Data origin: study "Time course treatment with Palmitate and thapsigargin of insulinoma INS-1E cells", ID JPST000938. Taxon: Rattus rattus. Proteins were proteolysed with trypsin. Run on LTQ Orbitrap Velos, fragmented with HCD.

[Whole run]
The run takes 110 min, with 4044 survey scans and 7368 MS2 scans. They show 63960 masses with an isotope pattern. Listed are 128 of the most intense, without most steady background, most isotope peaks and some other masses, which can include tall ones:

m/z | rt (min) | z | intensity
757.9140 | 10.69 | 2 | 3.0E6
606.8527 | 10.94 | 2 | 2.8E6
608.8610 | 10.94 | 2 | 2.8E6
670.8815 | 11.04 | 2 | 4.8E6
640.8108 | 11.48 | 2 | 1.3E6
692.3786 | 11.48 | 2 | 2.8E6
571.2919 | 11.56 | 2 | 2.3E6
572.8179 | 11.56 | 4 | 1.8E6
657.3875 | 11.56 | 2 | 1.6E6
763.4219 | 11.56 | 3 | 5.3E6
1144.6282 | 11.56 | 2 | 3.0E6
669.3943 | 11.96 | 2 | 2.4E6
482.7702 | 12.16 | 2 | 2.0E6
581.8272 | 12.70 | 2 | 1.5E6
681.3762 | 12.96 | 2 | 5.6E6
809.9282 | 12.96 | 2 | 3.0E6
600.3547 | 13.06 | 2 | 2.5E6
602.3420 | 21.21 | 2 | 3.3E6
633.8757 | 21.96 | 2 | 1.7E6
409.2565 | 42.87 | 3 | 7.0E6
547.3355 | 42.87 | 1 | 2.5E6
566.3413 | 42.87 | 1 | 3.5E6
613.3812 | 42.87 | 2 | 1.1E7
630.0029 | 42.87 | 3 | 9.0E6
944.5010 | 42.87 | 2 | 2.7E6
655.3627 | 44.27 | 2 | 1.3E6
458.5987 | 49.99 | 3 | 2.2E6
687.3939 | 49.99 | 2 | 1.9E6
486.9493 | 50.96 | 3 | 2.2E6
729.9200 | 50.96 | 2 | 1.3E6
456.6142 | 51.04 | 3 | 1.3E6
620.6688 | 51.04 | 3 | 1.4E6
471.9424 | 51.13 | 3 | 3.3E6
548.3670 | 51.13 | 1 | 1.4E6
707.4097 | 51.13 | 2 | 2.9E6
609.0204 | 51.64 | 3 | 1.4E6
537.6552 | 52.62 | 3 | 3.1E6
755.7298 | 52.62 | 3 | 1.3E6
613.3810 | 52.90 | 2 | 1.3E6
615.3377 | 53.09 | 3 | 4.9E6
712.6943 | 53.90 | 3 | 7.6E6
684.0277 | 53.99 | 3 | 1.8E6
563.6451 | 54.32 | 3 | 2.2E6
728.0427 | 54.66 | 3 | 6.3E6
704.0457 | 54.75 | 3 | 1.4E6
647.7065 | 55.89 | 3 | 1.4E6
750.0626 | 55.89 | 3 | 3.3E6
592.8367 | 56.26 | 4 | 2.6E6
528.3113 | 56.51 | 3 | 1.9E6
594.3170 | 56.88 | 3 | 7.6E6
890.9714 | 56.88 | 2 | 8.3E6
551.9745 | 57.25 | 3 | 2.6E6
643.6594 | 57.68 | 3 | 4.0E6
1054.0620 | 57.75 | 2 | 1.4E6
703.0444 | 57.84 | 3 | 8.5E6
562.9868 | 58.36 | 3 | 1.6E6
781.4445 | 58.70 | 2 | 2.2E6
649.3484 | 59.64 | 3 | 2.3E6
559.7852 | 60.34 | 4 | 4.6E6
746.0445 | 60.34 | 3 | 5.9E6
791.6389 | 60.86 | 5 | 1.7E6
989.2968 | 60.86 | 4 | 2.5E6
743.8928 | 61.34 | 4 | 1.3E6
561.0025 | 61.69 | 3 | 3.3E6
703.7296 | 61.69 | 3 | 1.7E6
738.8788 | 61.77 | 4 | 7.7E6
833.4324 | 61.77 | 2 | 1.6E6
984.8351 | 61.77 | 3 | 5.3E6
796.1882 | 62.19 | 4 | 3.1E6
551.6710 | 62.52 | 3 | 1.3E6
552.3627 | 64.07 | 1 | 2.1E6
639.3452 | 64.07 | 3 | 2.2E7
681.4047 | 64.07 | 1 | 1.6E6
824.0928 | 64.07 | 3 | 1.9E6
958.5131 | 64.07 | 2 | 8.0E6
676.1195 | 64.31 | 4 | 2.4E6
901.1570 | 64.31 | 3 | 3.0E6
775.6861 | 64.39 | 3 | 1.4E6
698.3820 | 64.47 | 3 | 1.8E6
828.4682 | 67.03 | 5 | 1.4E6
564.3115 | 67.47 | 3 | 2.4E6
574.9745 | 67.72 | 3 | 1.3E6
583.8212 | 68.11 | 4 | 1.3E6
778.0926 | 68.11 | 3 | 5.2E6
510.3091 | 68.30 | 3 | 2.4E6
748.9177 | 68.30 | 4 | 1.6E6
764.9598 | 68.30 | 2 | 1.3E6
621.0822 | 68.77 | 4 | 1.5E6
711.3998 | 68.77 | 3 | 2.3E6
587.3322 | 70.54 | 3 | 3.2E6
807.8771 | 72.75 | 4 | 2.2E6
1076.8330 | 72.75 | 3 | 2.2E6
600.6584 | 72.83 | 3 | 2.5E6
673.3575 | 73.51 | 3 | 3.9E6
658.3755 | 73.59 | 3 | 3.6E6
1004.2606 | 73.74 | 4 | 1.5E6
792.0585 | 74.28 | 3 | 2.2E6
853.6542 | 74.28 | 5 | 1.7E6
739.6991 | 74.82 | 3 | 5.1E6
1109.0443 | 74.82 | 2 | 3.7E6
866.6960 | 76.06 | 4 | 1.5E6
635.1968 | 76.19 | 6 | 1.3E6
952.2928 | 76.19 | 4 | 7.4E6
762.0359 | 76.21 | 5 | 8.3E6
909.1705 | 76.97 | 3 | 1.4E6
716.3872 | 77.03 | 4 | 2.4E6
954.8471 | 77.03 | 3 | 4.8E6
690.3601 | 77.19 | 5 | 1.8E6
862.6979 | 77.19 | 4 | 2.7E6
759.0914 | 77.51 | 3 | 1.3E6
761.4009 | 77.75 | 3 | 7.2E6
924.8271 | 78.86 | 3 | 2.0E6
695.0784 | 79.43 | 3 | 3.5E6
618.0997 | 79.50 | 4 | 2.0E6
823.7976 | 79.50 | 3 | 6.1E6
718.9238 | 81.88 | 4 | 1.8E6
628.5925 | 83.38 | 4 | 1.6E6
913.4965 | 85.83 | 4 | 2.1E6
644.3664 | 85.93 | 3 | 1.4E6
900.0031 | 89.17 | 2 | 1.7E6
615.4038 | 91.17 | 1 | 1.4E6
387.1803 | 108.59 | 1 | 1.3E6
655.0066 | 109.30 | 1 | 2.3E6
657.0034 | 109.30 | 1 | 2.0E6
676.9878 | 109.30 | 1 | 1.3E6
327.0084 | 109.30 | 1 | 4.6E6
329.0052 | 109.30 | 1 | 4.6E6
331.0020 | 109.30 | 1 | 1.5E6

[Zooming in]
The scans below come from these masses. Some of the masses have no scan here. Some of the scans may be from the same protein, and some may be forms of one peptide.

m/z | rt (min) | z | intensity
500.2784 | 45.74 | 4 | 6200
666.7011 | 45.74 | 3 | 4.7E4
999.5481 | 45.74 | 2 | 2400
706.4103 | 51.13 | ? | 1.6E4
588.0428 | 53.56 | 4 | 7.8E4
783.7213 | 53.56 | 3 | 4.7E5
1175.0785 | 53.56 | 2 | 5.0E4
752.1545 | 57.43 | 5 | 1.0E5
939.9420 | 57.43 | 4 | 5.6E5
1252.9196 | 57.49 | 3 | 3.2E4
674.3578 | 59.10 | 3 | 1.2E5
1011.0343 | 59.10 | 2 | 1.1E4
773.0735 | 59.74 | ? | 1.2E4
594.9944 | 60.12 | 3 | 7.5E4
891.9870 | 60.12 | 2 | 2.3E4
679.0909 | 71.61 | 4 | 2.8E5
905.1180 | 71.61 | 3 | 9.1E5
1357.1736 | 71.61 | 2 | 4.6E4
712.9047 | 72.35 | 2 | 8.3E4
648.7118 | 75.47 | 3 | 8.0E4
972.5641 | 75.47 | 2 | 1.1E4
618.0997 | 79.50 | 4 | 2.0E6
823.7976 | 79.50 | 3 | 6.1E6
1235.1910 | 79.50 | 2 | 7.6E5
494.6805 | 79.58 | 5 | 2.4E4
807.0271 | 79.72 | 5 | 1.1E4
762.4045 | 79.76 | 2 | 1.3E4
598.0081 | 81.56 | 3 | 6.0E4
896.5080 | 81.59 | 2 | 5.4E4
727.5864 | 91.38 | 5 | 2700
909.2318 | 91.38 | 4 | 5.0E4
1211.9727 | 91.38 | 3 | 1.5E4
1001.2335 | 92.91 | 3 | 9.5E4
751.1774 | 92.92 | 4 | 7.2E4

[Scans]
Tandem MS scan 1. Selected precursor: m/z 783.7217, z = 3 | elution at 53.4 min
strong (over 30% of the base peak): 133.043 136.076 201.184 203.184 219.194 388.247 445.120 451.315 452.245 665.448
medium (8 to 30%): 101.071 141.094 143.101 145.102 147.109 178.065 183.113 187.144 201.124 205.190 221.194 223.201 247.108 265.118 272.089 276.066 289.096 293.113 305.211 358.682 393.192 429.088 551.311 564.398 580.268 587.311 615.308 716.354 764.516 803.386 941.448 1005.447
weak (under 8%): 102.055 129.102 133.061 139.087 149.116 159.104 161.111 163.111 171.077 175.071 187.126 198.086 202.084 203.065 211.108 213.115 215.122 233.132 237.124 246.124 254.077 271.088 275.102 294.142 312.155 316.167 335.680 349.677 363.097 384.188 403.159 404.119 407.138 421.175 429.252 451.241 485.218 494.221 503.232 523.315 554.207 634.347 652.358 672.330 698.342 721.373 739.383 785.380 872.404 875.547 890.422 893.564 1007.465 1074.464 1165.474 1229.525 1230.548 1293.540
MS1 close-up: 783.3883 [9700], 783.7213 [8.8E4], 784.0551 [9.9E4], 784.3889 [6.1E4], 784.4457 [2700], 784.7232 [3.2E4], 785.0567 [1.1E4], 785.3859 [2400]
Top candidate: [+304.2054]-M[+15.9949]YTSSDC[+57.0215]QYEVTIK[+304.2054]
Match confidence: confident, 99%
Peak annotations:
imm Q: 101.071
imm E: 102.055
imm C(cam): 133.043
imm Y: 136.076
tag ion: 305.211
internal SDC[+57.0215]: 363.097
internal QYE-H2O: 403.159
internal DC[+57.0215]Q: 404.119
internal QYE: 421.175
y(1): 451.315
b(1): 452.245
b(2)-CH4SO: 551.311
y(2): 564.398
a(2): 587.311
b(2): 615.308
b(3)-CH4SO: 652.358
y(3): 665.448
b(3)-H2O: 698.342
b(3): 716.354
b(4)-CH4SO: 739.383
y(4): 764.516
b(4)-H2O: 785.380
b(4): 803.386
b(5)-H2O: 872.404
y(5)-H2O: 875.547
b(5): 890.422
y(5): 893.564
b(6)-CH4SO: 941.448
b(6): 1005.447
b(7): 1165.474
b(8)-CH4SO: 1229.525
b(8)-CH4SO isotope: 1230.548
b(8): 1293.540

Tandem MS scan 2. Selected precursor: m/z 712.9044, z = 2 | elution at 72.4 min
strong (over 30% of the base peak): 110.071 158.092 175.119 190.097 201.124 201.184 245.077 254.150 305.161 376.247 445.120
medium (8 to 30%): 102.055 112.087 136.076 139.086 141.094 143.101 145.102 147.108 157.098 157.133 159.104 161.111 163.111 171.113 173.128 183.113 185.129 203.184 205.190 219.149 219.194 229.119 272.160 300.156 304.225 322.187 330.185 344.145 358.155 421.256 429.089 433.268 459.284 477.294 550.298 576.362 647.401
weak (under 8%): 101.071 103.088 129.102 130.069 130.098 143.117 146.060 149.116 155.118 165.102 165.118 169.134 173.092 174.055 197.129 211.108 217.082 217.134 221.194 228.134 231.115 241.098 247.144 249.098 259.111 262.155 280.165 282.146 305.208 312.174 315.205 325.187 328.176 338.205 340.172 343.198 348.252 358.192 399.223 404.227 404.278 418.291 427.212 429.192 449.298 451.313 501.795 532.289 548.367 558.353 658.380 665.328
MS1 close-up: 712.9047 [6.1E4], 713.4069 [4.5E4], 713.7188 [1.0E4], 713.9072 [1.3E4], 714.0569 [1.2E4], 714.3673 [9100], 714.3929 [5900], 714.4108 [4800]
Top candidate: [+304.2054]-ATVALDEVFR
Match confidence: confident, 99%
Peak annotations:
imm E: 102.055
imm R-NH3: 112.087
y(1)-NH3: 158.092
y(1): 175.119
internal TVA-H2O: 254.150
internal TVA: 272.160
internal ALD: 300.156
y(2)-NH3: 305.161
tag ion: 305.208
y(2): 322.187
internal DEV: 344.145
a(1): 348.252
internal LDE: 358.155
b(1): 376.247
internal VALD: 399.223
y(3)-NH3: 404.227
y(3): 421.256
internal ALDE: 429.192
a(2): 449.298
b(2)-H2O: 459.284
b(2): 477.294
y(4)-H2O: 532.289
a(3): 548.367
y(4): 550.298
b(3)-H2O: 558.353
b(3): 576.362
b(4): 647.401
y(5): 665.328

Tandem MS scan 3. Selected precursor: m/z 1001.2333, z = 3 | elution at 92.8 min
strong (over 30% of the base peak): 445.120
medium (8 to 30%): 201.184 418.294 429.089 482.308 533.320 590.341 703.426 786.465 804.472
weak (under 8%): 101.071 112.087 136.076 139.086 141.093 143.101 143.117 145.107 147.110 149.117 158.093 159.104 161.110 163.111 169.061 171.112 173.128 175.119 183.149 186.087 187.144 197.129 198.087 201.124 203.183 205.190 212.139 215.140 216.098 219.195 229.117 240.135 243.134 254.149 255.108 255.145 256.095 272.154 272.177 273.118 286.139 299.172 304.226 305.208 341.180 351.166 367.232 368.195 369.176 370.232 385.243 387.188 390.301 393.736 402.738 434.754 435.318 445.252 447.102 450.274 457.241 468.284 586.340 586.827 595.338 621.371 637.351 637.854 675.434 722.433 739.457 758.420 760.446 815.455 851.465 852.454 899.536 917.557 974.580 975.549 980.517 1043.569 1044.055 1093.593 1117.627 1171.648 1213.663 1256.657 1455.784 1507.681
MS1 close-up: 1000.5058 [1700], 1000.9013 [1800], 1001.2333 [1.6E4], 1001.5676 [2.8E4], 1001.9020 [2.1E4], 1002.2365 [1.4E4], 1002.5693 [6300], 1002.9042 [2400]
Top candidate: [+304.2054]-IDGITIGQSLAILEYLEETRPIPR
Match confidence: confident, 99%
Peak annotations:
imm Q: 101.071
imm R-NH3: 112.087
imm Y: 136.076
y(1)-NH3: 158.093
y(1): 175.119
internal GQS-H2O: 255.108
y(2)-NH3: 255.145
y(2): 272.177
internal GQS: 273.118
internal DGI: 286.139
internal IGQ: 299.172
tag ion: 305.208
y(6)(2+): 370.232
internal GITI: 385.243
internal DGIT: 387.188
a(1): 390.301
b(1): 418.294
y(7)(2+): 434.754
y(4): 482.308
b(2): 533.320
b(3): 590.341
y(5)-NH3: 621.371
y(10)(2+): 637.351
y(10)(2+) isotope: 637.854
a(4): 675.434
b(4): 703.426
y(6)-NH3: 722.433
y(6): 739.457
y(12)(2+): 758.420
b(5)-H2O: 786.465
b(5): 804.472
y(7)-NH3: 851.465
y(7)-NH3 isotope: 852.454
b(6)-H2O: 899.536
b(6): 917.557
b(7): 974.580
y(8)-NH3: 980.517
y(9)-NH3: 1093.593
b(9)-H2O: 1171.648
y(10)-NH3: 1256.657

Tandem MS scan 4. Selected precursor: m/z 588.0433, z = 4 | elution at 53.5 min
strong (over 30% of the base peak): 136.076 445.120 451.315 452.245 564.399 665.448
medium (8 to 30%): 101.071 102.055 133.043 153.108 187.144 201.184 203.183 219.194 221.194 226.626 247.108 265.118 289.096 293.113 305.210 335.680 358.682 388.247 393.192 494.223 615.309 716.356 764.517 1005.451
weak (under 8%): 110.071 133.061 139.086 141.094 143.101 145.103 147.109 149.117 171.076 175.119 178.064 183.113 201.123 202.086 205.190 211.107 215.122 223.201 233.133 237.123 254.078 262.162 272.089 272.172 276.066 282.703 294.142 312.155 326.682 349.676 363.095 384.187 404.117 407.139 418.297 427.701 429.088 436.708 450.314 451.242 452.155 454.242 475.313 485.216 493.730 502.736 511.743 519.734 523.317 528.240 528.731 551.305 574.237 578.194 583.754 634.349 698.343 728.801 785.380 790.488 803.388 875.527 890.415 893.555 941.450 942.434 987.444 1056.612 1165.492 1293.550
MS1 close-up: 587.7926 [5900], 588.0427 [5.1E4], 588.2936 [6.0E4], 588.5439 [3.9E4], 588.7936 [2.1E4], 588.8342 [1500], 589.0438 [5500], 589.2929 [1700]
Same neutral mass as scan 1, in a different charge state and at about the same time. Recurring here: scan 1's b(6), b(7), b(8), y(1), y(2), y(3), y(4) and y(5).
Top candidate: [+304.2054]-M[+15.9949]YTSSDC[+57.0215]QYEVTIK[+304.2054]
Match confidence: confident, 99%
Peak annotations:
imm Q: 101.071
imm E: 102.055
imm C(cam): 133.043
imm Y: 136.076
internal VT-H2O: 183.113
internal VT: 201.123
internal YT-CO: 237.123
internal YT-H2O: 247.108
internal YT: 265.118
internal DC[+57.0215]: 276.066
y(2)(2+): 282.703
internal C[+57.0215]Q: 289.096
internal YE: 293.113
tag ion: 305.210
internal SDC[+57.0215]: 363.095
internal DC[+57.0215]Q: 404.117
y(1): 451.315
internal C[+57.0215]QY: 452.155
b(1): 452.245
b(2)-CH4SO: 551.305
y(2): 564.399
b(2): 615.309
y(3): 665.448
b(3)-H2O: 698.343
b(3): 716.356
y(4): 764.517
b(4)-H2O: 785.380
b(4): 803.388
b(5): 890.415
y(5): 893.555
b(6)-CH4SO: 941.450
b(6)-H2O: 987.444
b(6): 1005.451
y(6): 1056.612
b(7): 1165.492
b(8): 1293.550

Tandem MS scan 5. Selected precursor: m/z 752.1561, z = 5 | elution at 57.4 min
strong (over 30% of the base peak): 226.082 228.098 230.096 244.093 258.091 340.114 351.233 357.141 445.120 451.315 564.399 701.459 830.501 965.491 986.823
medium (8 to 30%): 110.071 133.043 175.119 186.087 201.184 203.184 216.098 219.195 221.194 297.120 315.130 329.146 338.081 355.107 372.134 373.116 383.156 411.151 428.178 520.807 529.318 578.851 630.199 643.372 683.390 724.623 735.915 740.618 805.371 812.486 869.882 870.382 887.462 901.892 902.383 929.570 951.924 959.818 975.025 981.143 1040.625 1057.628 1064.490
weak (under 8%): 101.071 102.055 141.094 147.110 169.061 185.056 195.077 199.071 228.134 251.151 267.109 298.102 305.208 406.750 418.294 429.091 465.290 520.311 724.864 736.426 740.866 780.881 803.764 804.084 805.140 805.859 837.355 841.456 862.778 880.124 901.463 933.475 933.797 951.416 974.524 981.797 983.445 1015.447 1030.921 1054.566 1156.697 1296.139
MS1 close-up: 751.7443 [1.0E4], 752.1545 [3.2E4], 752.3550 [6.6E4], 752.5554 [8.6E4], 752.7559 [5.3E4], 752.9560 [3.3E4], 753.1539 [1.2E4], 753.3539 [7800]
Top candidate: [+42.0106]-ANEANPC[+57.0215]PC[+57.0215]DIGHRLDYGGM[+15.9949]GQEVQVEHIK[+304.2054]
Match confidence: fairly confident, 90%
Peak annotations:
imm Q: 101.071
imm E: 102.055
imm H: 110.071
imm C(cam): 133.043
internal AN: 186.087
internal NE-CO: 216.098
internal NE-H2O: 226.082
b(2): 228.098
internal VQ: 228.134
internal PC[+57.0215]-CO: 230.096
internal NE: 244.093
internal HI: 251.151
internal PC[+57.0215]: 258.091
internal EH: 267.109
internal NEA-H2O: 297.120
tag ion: 305.208
internal NEA: 315.130
a(3): 329.146
b(3)-NH3: 340.114
y(3)(2+): 351.233
b(3): 357.141
internal NPC[+57.0215]: 372.134
internal PC[+57.0215]D: 373.116
y(4)-H2O(2+): 406.750
b(4)-NH3: 411.151
b(4): 428.178
y(1): 451.315
y(5)(2+): 465.290
y(6)-H2O(2+): 520.311
y(6)-NH3(2+): 520.807
y(6)(2+): 529.318
y(2): 564.399
y(7)(2+): 578.851
internal PC[+57.0215]PC[+57.0215]D: 630.199
y(8)(2+): 643.372
y(3): 701.459
y(10)(2+): 735.915
y(10)(2+) isotope: 736.426
y(4)-H2O: 812.486
y(4): 830.501
y(20)(3+): 862.778
y(5): 929.570
y(23)(3+): 986.823
y(6): 1057.628
y(7): 1156.697

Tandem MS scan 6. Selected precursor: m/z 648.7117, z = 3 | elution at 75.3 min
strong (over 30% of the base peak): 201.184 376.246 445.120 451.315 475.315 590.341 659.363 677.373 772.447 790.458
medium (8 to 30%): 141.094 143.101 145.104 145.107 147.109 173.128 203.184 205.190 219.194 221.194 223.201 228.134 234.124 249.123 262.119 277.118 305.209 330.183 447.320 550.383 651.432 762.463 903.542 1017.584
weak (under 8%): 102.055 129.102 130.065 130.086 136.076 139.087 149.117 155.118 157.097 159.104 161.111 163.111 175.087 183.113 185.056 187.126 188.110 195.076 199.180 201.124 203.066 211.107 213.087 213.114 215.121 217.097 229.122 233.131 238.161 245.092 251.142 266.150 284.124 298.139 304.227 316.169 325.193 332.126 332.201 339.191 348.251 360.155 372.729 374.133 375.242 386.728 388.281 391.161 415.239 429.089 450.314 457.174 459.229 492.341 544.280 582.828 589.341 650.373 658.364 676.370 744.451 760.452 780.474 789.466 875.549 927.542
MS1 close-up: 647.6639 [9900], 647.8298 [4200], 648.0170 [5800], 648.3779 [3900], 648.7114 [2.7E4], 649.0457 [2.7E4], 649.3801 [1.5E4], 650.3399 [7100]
Top candidate: [+304.2054]-AVDSLLNFETVK[+304.2054]
Match confidence: confident, 99%
Peak annotations:
imm E: 102.055
internal SL-CO: 173.128
internal SL-H2O: 183.113
internal DS-H2O: 185.056
internal SL: 201.124
internal DS: 203.066
internal LN: 228.134
internal NF-CO: 234.124
internal FE-CO: 249.123
internal NF: 262.119
internal FE: 277.118
tag ion: 305.209
a(1): 348.251
b(1): 376.246
internal NFE: 391.161
a(2): 447.320
y(1): 451.315
b(2): 475.315
y(2): 550.383
b(3): 590.341
y(3): 651.432
b(4)-H2O: 659.363
b(4): 677.373
y(4)-H2O: 762.463
b(5)-H2O: 772.447
y(4): 780.474
b(5): 790.458
a(6): 875.549
b(6): 903.542
y(5): 927.542
b(7): 1017.584

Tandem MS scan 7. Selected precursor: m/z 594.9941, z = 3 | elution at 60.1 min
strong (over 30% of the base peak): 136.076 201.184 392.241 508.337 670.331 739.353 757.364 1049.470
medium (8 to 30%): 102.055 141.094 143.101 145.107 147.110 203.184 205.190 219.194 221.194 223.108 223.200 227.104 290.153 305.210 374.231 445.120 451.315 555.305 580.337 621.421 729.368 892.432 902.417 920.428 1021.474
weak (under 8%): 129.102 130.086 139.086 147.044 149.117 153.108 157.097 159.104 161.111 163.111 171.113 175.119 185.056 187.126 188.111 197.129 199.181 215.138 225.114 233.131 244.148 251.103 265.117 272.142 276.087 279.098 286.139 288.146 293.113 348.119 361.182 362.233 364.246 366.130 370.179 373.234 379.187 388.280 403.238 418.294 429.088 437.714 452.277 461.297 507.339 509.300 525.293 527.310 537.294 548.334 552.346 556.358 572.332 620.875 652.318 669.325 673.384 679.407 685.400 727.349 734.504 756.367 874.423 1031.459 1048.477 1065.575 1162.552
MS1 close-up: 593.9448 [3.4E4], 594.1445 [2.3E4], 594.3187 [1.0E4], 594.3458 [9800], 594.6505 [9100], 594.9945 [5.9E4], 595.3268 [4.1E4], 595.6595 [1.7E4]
Top candidate: [+304.2054]-SYDSYEILGK[+304.2054]
Match confidence: confident, 99%
Peak annotations:
imm E: 102.055
imm Y: 136.076
internal LG: 171.113
internal SY-CO: 223.108
internal SY: 251.103
internal YE-CO: 265.117
internal YD: 279.098
internal YE: 293.113
tag ion: 305.210
internal YDS-H2O: 348.119
a(1): 364.246
internal YDS: 366.130
b(1): 392.241
y(1): 451.315
y(2): 508.337
a(2): 527.310
b(2)-H2O: 537.294
b(2): 555.305
y(3): 621.421
b(3)-H2O: 652.318
b(3): 670.331
a(4): 729.368
y(4): 734.504
b(4)-H2O: 739.353
b(4): 757.364
a(5): 892.432
b(5)-H2O: 902.417
b(5): 920.428
a(6): 1021.474
b(6)-H2O: 1031.459
b(6): 1049.470
b(7): 1162.552

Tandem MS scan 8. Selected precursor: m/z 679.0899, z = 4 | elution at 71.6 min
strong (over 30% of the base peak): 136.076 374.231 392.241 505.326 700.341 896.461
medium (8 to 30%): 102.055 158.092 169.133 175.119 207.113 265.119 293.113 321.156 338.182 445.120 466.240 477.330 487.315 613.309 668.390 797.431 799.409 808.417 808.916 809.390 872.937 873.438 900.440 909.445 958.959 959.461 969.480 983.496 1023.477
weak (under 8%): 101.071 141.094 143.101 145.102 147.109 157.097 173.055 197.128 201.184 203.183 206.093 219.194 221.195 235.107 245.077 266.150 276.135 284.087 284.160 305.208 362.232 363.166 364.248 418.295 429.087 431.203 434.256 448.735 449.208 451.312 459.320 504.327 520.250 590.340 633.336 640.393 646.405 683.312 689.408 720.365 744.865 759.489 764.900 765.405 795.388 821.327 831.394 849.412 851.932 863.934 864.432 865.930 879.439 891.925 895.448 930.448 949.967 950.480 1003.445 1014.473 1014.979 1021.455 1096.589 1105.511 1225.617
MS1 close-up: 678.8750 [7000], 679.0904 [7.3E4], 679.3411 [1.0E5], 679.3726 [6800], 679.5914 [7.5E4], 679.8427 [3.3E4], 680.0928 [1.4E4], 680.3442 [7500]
Top candidate: [+304.2054]-SIYEGDESFRELSPVSFQYR
Match confidence: confident, 99%
Peak annotations:
imm Q: 101.071
imm E: 102.055
imm Y: 136.076
y(1)-NH3: 158.092
internal PV-CO: 169.133
internal GD: 173.055
y(1): 175.119
internal PV: 197.128
internal SF-CO: 207.113
internal SF: 235.107
internal DE: 245.077
internal YE-CO: 265.119
internal SPV-H2O: 266.150
internal FQ: 276.135
internal SPV: 284.160
internal YE: 293.113
tag ion: 305.208
y(2)-NH3: 321.156
y(2): 338.182
internal SFQ: 363.166
a(1): 364.248
b(1): 392.241
y(7)(2+): 448.735
y(3)-NH3: 449.208
y(3): 466.240
a(2): 477.330
b(2)-H2O: 487.315
b(2): 505.326
internal ESFR: 520.250
y(4): 613.309
a(3): 640.393
b(3): 668.390
y(5)-NH3: 683.312
y(5): 700.341
b(10)(2+): 744.865
y(12)(2+): 764.900
y(12)(2+) isotope: 765.405
b(4): 797.431
y(6): 799.409
y(13)(2+): 808.417
y(13)(2+) isotope: 808.916
b(11)(2+): 809.390
y(14)-H2O(2+): 863.934
y(14)-NH3(2+): 864.432
b(12)(2+): 865.930
y(14)(2+): 872.937
y(14)(2+) isotope: 873.438
y(7)-NH3: 879.439
y(7): 896.461
b(13)-H2O(2+): 900.440
b(13)(2+): 909.445
y(15)(2+): 930.448
y(16)(2+): 958.959
y(16)(2+) isotope: 959.461
b(6): 969.480
y(8): 983.496
y(17)-H2O(2+): 1014.473
y(17)-NH3(2+): 1014.979
y(17)(2+): 1023.477
y(9): 1096.589
y(10): 1225.617

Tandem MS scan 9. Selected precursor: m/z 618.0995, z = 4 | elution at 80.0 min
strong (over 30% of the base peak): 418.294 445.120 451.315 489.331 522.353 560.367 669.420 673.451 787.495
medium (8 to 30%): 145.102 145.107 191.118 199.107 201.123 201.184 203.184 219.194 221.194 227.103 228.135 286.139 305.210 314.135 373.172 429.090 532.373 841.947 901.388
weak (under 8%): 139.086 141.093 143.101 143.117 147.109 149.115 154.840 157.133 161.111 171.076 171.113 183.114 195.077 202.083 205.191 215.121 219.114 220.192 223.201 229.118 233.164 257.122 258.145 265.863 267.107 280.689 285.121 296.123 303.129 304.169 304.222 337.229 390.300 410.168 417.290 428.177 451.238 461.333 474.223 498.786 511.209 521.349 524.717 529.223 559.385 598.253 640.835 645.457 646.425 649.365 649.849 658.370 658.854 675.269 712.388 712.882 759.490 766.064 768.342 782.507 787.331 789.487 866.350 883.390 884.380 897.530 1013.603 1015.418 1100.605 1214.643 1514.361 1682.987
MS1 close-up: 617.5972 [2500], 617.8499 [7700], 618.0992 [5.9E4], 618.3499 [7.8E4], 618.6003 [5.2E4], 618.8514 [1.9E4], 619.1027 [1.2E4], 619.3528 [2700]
Top candidate: [+304.2054]-LAALNPESNTSGLDIFAK[+304.2054]
Match confidence: confident, 99%
Peak annotations:
internal GL-CO: 143.117
internal GL: 171.113
internal FA-CO: 191.118
internal PE-CO: 199.107
internal LD-CO: 201.123
internal SN: 202.083
internal FA: 219.114
internal PE: 227.103
internal LN: 228.135
internal LD: 229.118
internal SGL: 258.145
internal SNT-H2O: 285.121
internal GLD: 286.139
internal PES-H2O: 296.123
internal SNT: 303.129
tag ion: 305.210
internal PES: 314.135
internal SGLD: 373.172
a(1): 390.300
b(1): 418.294
internal NPES: 428.177
y(1): 451.315
a(2): 461.333
b(2): 489.331
y(2): 522.353
internal PESNT: 529.223
a(3): 532.373
b(3): 560.367
a(4): 645.457
y(3): 669.420
b(4): 673.451
a(5): 759.490
y(4): 782.507
b(5): 787.495
y(13)(2+): 841.947
y(5): 897.530

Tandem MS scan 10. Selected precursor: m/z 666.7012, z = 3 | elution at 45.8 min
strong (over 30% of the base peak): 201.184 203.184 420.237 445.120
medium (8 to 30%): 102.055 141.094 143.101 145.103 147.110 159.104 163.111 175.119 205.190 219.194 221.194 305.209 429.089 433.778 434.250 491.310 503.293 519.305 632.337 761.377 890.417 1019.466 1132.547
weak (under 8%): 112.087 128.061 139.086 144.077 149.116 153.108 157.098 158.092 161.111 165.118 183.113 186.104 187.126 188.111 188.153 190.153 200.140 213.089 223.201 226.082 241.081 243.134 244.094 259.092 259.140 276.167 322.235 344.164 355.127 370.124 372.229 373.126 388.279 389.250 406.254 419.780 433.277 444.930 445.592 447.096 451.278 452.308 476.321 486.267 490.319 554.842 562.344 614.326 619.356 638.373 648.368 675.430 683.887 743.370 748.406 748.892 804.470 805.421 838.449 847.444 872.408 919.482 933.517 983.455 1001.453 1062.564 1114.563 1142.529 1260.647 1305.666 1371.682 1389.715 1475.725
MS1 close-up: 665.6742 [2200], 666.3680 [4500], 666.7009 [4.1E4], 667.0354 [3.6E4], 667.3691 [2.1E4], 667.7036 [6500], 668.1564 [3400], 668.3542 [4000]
Top candidate: [+304.2054]-EK[+304.2054]LEEEENLTR
Match confidence: confident, 99%
Peak annotations:
imm E: 102.055
imm R-NH3: 112.087
y(1)-NH3: 158.092
y(1): 175.119
y(2)-NH3: 259.140
y(2): 276.167
tag ion: 305.209
y(3)-NH3: 372.229
y(3): 389.250
a(1): 406.254
b(2)(2+): 433.778
b(1): 434.250
y(4)-NH3: 486.267
b(3)(2+): 490.319
y(4): 503.293
b(4)(2+): 554.842
y(5)-H2O: 614.326
b(5)(2+): 619.356
y(5): 632.337
internal K[+304.2054]LE: 675.430
b(6)(2+): 683.887
y(6)-H2O: 743.370
b(7)(2+): 748.406
y(6): 761.377
internal K[+304.2054]LEE: 804.470
b(8)(2+): 805.421
y(7)-H2O: 872.408
y(7): 890.417
y(8)-H2O: 1001.453
y(8): 1019.466
y(9): 1132.547

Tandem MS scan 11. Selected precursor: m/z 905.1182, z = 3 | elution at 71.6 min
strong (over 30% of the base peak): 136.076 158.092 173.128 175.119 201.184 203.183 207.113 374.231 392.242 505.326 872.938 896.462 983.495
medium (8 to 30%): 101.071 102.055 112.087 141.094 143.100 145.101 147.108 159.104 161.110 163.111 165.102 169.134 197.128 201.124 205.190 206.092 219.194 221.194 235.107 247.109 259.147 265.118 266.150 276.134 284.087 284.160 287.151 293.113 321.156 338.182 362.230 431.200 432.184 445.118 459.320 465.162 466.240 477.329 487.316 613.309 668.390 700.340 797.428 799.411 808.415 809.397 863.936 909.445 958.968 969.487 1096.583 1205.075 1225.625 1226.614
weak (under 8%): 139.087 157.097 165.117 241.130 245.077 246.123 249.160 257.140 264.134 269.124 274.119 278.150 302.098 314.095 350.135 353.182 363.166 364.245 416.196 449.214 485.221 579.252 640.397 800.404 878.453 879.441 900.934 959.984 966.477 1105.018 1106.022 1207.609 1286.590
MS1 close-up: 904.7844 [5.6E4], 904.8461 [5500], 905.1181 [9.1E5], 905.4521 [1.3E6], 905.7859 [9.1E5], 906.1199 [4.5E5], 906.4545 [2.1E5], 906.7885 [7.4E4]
Same neutral mass as scan 8, at another charge and at about the same time. The peaks in common include that scan's y(6), y(7), y(8), y(9), y(10), y(13)(2+), y(14)(2+) and y(16)(2+).
Top candidate: [+304.2054]-SIYEGDESFRELSPVSFQYR
Match confidence: confident, 99%
Peak annotations:
imm Q: 101.071
imm E: 102.055
imm R-NH3: 112.087
imm Y: 136.076
y(1)-NH3: 158.092
internal PV-CO: 169.134
internal LS-CO: 173.128
y(1): 175.119
internal PV: 197.128
internal LS: 201.124
internal SF-CO: 207.113
internal SF: 235.107
internal DE: 245.077
internal YE-CO: 265.118
internal SPV-H2O: 266.150
internal FQ: 276.134
internal EGD-H2O: 284.087
internal SPV: 284.160
internal YE: 293.113
internal EGD: 302.098
y(2)-NH3: 321.156
y(2): 338.182
internal YEG: 350.135
internal SFQ: 363.166
a(1): 364.245
b(1): 392.242
y(3)-NH3: 449.214
internal YEGD: 465.162
y(3): 466.240
a(2): 477.329
b(2)-H2O: 487.316
b(2): 505.326
y(4): 613.309
a(3): 640.397
b(3): 668.390
y(5): 700.340
b(4): 797.428
y(6): 799.411
y(6) isotope: 800.404
y(13)(2+): 808.415
b(11)(2+): 809.397
y(14)-H2O(2+): 863.936
y(14)(2+): 872.938
y(7)-H2O: 878.453
y(7)-NH3: 879.441
y(7): 896.462
b(13)-NH3(2+): 900.934
b(13)(2+): 909.445
y(16)(2+): 958.968
y(8)-NH3: 966.477
b(6): 969.487
y(8): 983.495
y(9): 1096.583
y(18)(2+): 1105.018
y(10)-H2O: 1207.609
y(10): 1225.625
y(10) isotope: 1226.614

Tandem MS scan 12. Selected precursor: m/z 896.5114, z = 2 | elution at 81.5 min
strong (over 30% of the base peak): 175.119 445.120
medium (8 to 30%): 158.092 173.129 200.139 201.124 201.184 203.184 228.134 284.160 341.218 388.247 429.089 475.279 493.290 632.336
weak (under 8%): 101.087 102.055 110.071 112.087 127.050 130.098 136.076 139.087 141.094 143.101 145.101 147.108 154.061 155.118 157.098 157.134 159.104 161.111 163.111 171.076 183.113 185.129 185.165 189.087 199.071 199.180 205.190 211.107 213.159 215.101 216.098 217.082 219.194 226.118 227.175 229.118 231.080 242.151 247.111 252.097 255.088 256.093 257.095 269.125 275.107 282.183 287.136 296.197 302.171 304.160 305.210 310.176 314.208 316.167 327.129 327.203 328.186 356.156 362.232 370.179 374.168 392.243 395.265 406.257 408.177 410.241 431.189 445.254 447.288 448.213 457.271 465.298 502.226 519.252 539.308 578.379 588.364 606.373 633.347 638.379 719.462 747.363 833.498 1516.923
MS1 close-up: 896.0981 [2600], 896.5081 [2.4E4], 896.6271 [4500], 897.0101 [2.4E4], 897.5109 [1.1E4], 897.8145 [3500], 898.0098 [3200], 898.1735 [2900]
Top candidate: [+304.2054]-TSLLNLVDLAGSER
Match confidence: confident, 99%
Peak annotations:
imm E: 102.055
imm R-NH3: 112.087
y(1)-NH3: 158.092
y(1): 175.119
internal AGS: 216.098
internal LAG: 242.151
y(2)-NH3: 287.136
internal SLL-H2O: 296.197
y(2): 304.160
tag ion: 305.210
internal SLL: 314.208
internal NLV: 327.203
internal LVD: 328.186
internal LLN: 341.218
y(3)-NH3: 374.168
b(1): 406.257
y(4)-NH3: 431.189
y(4): 448.213
a(2): 465.298
b(2)-H2O: 475.279
b(2): 493.290
y(5)-NH3: 502.226
y(5): 519.252
a(3): 578.379
b(3)-H2O: 588.364
b(3): 606.373
y(6): 632.336
y(6) isotope: 633.347
b(4): 719.462
y(7): 747.363
b(5): 833.498

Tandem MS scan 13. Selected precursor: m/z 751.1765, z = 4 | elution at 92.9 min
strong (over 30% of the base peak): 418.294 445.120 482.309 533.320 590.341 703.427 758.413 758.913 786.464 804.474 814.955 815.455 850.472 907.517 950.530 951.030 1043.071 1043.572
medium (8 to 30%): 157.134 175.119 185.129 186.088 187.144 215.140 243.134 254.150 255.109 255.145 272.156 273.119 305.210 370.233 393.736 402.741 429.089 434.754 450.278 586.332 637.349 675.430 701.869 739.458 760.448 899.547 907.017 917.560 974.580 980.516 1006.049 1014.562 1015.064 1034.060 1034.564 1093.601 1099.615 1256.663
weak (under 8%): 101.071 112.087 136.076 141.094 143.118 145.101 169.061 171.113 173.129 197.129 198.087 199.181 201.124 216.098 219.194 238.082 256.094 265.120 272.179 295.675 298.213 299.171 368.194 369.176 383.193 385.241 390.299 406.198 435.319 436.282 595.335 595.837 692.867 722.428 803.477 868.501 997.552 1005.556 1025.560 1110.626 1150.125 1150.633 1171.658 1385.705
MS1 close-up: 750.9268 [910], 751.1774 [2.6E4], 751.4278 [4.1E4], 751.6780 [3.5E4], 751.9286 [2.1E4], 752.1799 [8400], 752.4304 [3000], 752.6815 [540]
Same neutral mass as scan 3, at another charge and at about the same time. The peaks in common include scan 3's b(7), y(1), y(4), y(6), y(6)(2+), y(7)(2+), y(10)(2+) and y(12)(2+).
Top candidate: [+304.2054]-IDGITIGQSLAILEYLEETRPIPR
Match confidence: confident, 99%
Peak annotations:
imm Q: 101.071
imm R-NH3: 112.087
imm Y: 136.076
internal GI-CO: 143.118
internal LA-CO: 157.134
internal GI: 171.113
internal SL-CO: 173.129
y(1): 175.119
internal LA: 185.129
internal GQ: 186.088
internal IT-CO: 187.144
internal IT-H2O: 197.129
internal QS-H2O: 198.087
internal SL: 201.124
internal IT: 215.140
internal QS: 216.098
internal LE: 243.134
internal GIT-H2O: 254.150
internal GQS-H2O: 255.109
y(2)-NH3: 255.145
internal GIT: 272.156
internal GQS: 273.119
internal LAI: 298.213
internal IGQ: 299.171
tag ion: 305.210
y(6)(2+): 370.233
internal GITI: 385.241
a(1): 390.299
internal LEY: 406.198
b(1): 418.294
y(7)(2+): 434.754
y(4): 482.309
b(2): 533.320
b(3): 590.341
y(10)(2+): 637.349
a(4): 675.430
y(11)-H2O(2+): 692.867
y(11)(2+): 701.869
b(4): 703.427
y(6)-NH3: 722.428
y(6): 739.458
y(12)(2+): 758.413
y(12)(2+) isotope: 758.913
b(5)-H2O: 786.464
b(5): 804.474
y(13)(2+): 814.955
y(13)(2+) isotope: 815.455
y(14)(2+): 850.472
y(7): 868.501
b(6)-H2O: 899.547
y(15)(2+): 907.017
y(15)(2+) isotope: 907.517
b(6): 917.560
y(16)(2+): 950.530
y(16)(2+) isotope: 951.030
b(7): 974.580
y(8)-NH3: 980.516
y(17)-H2O(2+): 1005.556
y(17)-NH3(2+): 1006.049
y(17)(2+): 1014.562
y(17)(2+) isotope: 1015.064
y(18)-H2O(2+): 1034.060
y(18)-NH3(2+): 1034.564
y(18)(2+): 1043.071
y(18)(2+) isotope: 1043.572
y(9)-NH3: 1093.601
y(19)(2+): 1099.615
y(9): 1110.626
b(9)-H2O: 1171.658
y(10)-NH3: 1256.663
y(11)-NH3: 1385.705

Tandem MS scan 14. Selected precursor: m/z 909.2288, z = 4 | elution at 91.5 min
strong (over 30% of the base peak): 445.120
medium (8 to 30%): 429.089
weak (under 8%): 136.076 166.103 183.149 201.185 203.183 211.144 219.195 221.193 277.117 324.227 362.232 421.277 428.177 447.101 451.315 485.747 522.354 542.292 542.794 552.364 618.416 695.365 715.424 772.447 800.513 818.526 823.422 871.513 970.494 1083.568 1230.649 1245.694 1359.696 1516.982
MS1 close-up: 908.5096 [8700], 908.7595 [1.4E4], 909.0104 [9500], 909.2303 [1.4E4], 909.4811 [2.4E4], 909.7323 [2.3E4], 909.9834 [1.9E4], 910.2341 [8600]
Top candidate: [+304.2054]-GFADQFLFEYSSNYGQAPLPLLVGYTK[+304.2054]
Match confidence: fairly confident, 90%
Peak annotations:
imm Y: 136.076
internal LPL: 324.227
b(1): 362.232
internal PLPL: 421.277
y(1): 451.315
y(2): 552.364
b(4): 695.365
y(3): 715.424
y(4): 772.447
b(5): 823.422
y(5): 871.513
b(6): 970.494
b(7): 1083.568
b(8): 1230.649
b(9): 1359.696

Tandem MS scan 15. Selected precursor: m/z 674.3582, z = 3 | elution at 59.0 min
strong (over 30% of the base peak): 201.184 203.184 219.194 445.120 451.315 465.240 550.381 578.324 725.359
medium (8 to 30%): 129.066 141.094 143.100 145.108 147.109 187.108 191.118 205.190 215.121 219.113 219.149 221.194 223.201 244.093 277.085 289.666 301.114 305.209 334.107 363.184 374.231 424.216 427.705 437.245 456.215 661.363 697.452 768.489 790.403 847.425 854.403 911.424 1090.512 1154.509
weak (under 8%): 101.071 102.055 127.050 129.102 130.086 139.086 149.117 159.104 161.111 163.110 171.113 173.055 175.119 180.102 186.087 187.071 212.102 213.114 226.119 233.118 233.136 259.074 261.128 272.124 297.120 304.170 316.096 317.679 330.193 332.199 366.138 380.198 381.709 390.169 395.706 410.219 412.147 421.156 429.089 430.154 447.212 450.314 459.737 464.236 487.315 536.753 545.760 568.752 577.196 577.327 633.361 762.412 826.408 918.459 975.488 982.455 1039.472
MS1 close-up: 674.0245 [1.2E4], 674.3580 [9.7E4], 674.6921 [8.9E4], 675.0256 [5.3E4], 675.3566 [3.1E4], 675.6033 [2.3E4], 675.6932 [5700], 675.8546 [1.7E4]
Top candidate: [+304.2054]-C[+57.0215]LM[+15.9949]EGAGDVAFVK[+304.2054]
Match confidence: confident, 99%
Peak annotations:
imm E: 102.055
internal GAG: 186.087
internal AGD: 244.093
internal GDV: 272.124
internal GAGD: 301.114
tag ion: 305.209
internal M[+15.9949]EG-H2O: 316.096
internal M[+15.9949]EG: 334.107
internal LM[+15.9949]E: 390.169
a(1): 437.245
y(1): 451.315
b(1): 465.240
y(2): 550.381
b(2): 578.324
b(3)-CH4SO: 661.363
y(3): 697.452
b(3): 725.359
y(4): 768.489
b(4)-CH4SO: 790.403
a(4): 826.408
b(5)-CH4SO: 847.425
b(4): 854.403
b(5): 911.424
b(6)-CH4SO: 918.459
b(7)-CH4SO: 975.488
b(6): 982.455
b(7): 1039.472
b(8)-CH4SO: 1090.512
b(8): 1154.509

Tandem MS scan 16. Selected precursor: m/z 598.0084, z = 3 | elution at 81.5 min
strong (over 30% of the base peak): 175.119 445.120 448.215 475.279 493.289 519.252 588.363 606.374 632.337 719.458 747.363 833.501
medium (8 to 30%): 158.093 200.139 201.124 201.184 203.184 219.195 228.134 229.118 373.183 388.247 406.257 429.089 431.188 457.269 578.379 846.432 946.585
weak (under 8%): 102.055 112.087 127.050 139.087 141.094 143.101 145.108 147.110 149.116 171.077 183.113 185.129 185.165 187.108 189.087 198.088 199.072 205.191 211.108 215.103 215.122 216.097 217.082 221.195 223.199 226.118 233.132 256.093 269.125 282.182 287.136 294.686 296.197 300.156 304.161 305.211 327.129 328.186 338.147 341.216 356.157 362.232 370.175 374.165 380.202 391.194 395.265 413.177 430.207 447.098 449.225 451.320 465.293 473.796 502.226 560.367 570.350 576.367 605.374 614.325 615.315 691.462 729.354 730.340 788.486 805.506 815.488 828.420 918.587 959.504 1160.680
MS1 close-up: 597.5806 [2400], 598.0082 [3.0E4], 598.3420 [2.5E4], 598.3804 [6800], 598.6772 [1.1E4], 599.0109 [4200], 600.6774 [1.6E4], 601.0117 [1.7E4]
Same neutral mass as scan 12, in a different charge state and at about the same time. Shared peaks include that scan's b(4), b(5), y(1), y(2), y(4), y(5), y(6) and y(7).
Top candidate: [+304.2054]-TSLLNLVDLAGSER
Match confidence: confident, 99%
Peak annotations:
imm E: 102.055
imm R-NH3: 112.087
y(1)-NH3: 158.093
y(1): 175.119
internal SL-H2O: 183.113
internal LA: 185.129
internal VD-CO: 187.108
internal SE-CO: 189.087
internal SE-H2O: 199.072
internal LN-CO: 200.139
internal SL: 201.124
internal VD: 215.103
y(4)-NH3(2+): 216.097
internal SE: 217.082
internal LN: 228.134
internal DL: 229.118
y(2)-NH3: 287.136
internal DLA: 300.156
y(2): 304.161
tag ion: 305.211
internal LVD: 328.186
internal LLN: 341.216
y(3)-H2O: 373.183
y(3)-NH3: 374.165
y(3): 391.194
b(1): 406.257
y(4)-H2O: 430.207
y(4)-NH3: 431.188
y(4): 448.215
y(4) isotope: 449.225
a(2): 465.293
b(2)-H2O: 475.279
b(2): 493.289
y(5)-NH3: 502.226
y(5): 519.252
a(3): 578.379
b(3)-H2O: 588.363
b(3): 606.374
y(6)-H2O: 614.325
y(6)-NH3: 615.315
y(6): 632.337
a(4): 691.462
b(4): 719.458
y(7)-H2O: 729.354
y(7)-NH3: 730.340
y(7): 747.363
a(5): 805.506
b(5)-H2O: 815.488
y(8)-H2O: 828.420
b(5): 833.501
y(8): 846.432
a(6): 918.587
b(6): 946.585
y(9): 959.504
b(8): 1160.680

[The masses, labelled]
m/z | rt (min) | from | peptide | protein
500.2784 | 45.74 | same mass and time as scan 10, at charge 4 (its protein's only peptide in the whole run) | [+304.2054]-EK[+304.2054]LEEEENLTR | Luzp1 (rests on one peptide)
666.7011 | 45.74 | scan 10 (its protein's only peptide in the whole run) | [+304.2054]-EK[+304.2054]LEEEENLTR | Luzp1 (rests on one peptide)
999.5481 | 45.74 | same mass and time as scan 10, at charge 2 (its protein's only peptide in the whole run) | [+304.2054]-EK[+304.2054]LEEEENLTR | Luzp1 (rests on one peptide)
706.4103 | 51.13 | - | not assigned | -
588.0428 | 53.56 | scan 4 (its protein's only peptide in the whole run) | [+304.2054]-M[+15.9949]YTSSDC[+57.0215]QYEVTIK[+304.2054] | Pgap1 (rests on one peptide)
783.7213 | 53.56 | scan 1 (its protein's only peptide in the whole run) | [+304.2054]-M[+15.9949]YTSSDC[+57.0215]QYEVTIK[+304.2054] | Pgap1 (rests on one peptide)
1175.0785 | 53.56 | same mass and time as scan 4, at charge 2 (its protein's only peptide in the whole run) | [+304.2054]-M[+15.9949]YTSSDC[+57.0215]QYEVTIK[+304.2054] | Pgap1 (rests on one peptide)
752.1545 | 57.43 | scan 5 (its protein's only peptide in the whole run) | [+42.0106]-ANEANPC[+57.0215]PC[+57.0215]DIGHRLDYGGM[+15.9949]GQEVQVEHIK[+304.2054] | Cmbl (rests on one peptide)
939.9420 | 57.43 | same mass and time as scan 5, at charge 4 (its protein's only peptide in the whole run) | [+42.0106]-ANEANPC[+57.0215]PC[+57.0215]DIGHRLDYGGM[+15.9949]GQEVQVEHIK[+304.2054] | Cmbl (rests on one peptide)
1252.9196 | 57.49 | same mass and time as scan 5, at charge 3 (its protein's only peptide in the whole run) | [+42.0106]-ANEANPC[+57.0215]PC[+57.0215]DIGHRLDYGGM[+15.9949]GQEVQVEHIK[+304.2054] | Cmbl (rests on one peptide)
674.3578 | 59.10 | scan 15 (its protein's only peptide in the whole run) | [+304.2054]-C[+57.0215]LM[+15.9949]EGAGDVAFVK[+304.2054] | TF of Bos taurus, a contaminant (rests on one peptide)
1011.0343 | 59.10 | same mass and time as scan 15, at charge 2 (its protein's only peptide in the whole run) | [+304.2054]-C[+57.0215]LM[+15.9949]EGAGDVAFVK[+304.2054] | TF of Bos taurus, a contaminant (rests on one peptide)
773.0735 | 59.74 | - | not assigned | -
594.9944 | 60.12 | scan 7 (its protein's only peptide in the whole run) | [+304.2054]-SYDSYEILGK[+304.2054] | Utp20 (rests on one peptide)
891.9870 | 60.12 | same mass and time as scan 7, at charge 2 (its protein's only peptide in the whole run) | [+304.2054]-SYDSYEILGK[+304.2054] | Utp20 (rests on one peptide)
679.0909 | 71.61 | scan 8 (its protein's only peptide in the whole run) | [+304.2054]-SIYEGDESFRELSPVSFQYR | Rwdd4 (rests on one peptide)
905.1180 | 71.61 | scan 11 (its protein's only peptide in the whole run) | [+304.2054]-SIYEGDESFRELSPVSFQYR | Rwdd4 (rests on one peptide)
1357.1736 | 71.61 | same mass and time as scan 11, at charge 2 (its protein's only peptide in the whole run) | [+304.2054]-SIYEGDESFRELSPVSFQYR | Rwdd4 (rests on one peptide)
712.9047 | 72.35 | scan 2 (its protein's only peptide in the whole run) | [+304.2054]-ATVALDEVFR | Rab11fip5 (rests on one peptide)
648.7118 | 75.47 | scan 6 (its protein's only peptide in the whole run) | [+304.2054]-AVDSLLNFETVK[+304.2054] | Abcb6 (rests on one peptide)
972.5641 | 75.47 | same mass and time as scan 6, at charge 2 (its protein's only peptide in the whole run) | [+304.2054]-AVDSLLNFETVK[+304.2054] | Abcb6 (rests on one peptide)
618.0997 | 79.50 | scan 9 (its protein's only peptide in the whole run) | [+304.2054]-LAALNPESNTSGLDIFAK[+304.2054] | Clic1 (rests on one peptide)
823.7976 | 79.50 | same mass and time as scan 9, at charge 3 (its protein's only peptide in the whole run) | [+304.2054]-LAALNPESNTSGLDIFAK[+304.2054] | Clic1 (rests on one peptide)
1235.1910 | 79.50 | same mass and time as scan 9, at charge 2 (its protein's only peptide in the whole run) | [+304.2054]-LAALNPESNTSGLDIFAK[+304.2054] | Clic1 (rests on one peptide)
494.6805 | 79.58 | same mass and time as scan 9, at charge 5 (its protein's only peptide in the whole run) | [+304.2054]-LAALNPESNTSGLDIFAK[+304.2054] | Clic1 (rests on one peptide)
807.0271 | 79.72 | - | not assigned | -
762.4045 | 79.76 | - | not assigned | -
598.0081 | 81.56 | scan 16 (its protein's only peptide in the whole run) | [+304.2054]-TSLLNLVDLAGSER | Kif15 (rests on one peptide)
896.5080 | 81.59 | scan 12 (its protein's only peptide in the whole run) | [+304.2054]-TSLLNLVDLAGSER | Kif15 (rests on one peptide)
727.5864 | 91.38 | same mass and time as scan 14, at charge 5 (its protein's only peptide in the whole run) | [+304.2054]-GFADQFLFEYSSNYGQAPLPLLVGYTK[+304.2054] | Gc (rests on one peptide)
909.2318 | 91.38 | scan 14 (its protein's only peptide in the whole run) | [+304.2054]-GFADQFLFEYSSNYGQAPLPLLVGYTK[+304.2054] | Gc (rests on one peptide)
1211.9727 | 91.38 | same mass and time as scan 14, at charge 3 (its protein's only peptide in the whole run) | [+304.2054]-GFADQFLFEYSSNYGQAPLPLLVGYTK[+304.2054] | Gc (rests on one peptide)
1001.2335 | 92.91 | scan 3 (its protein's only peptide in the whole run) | [+304.2054]-IDGITIGQSLAILEYLEETRPIPR | Gstz1 (rests on one peptide)
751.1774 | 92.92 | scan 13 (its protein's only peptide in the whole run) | [+304.2054]-IDGITIGQSLAILEYLEETRPIPR | Gstz1 (rests on one peptide)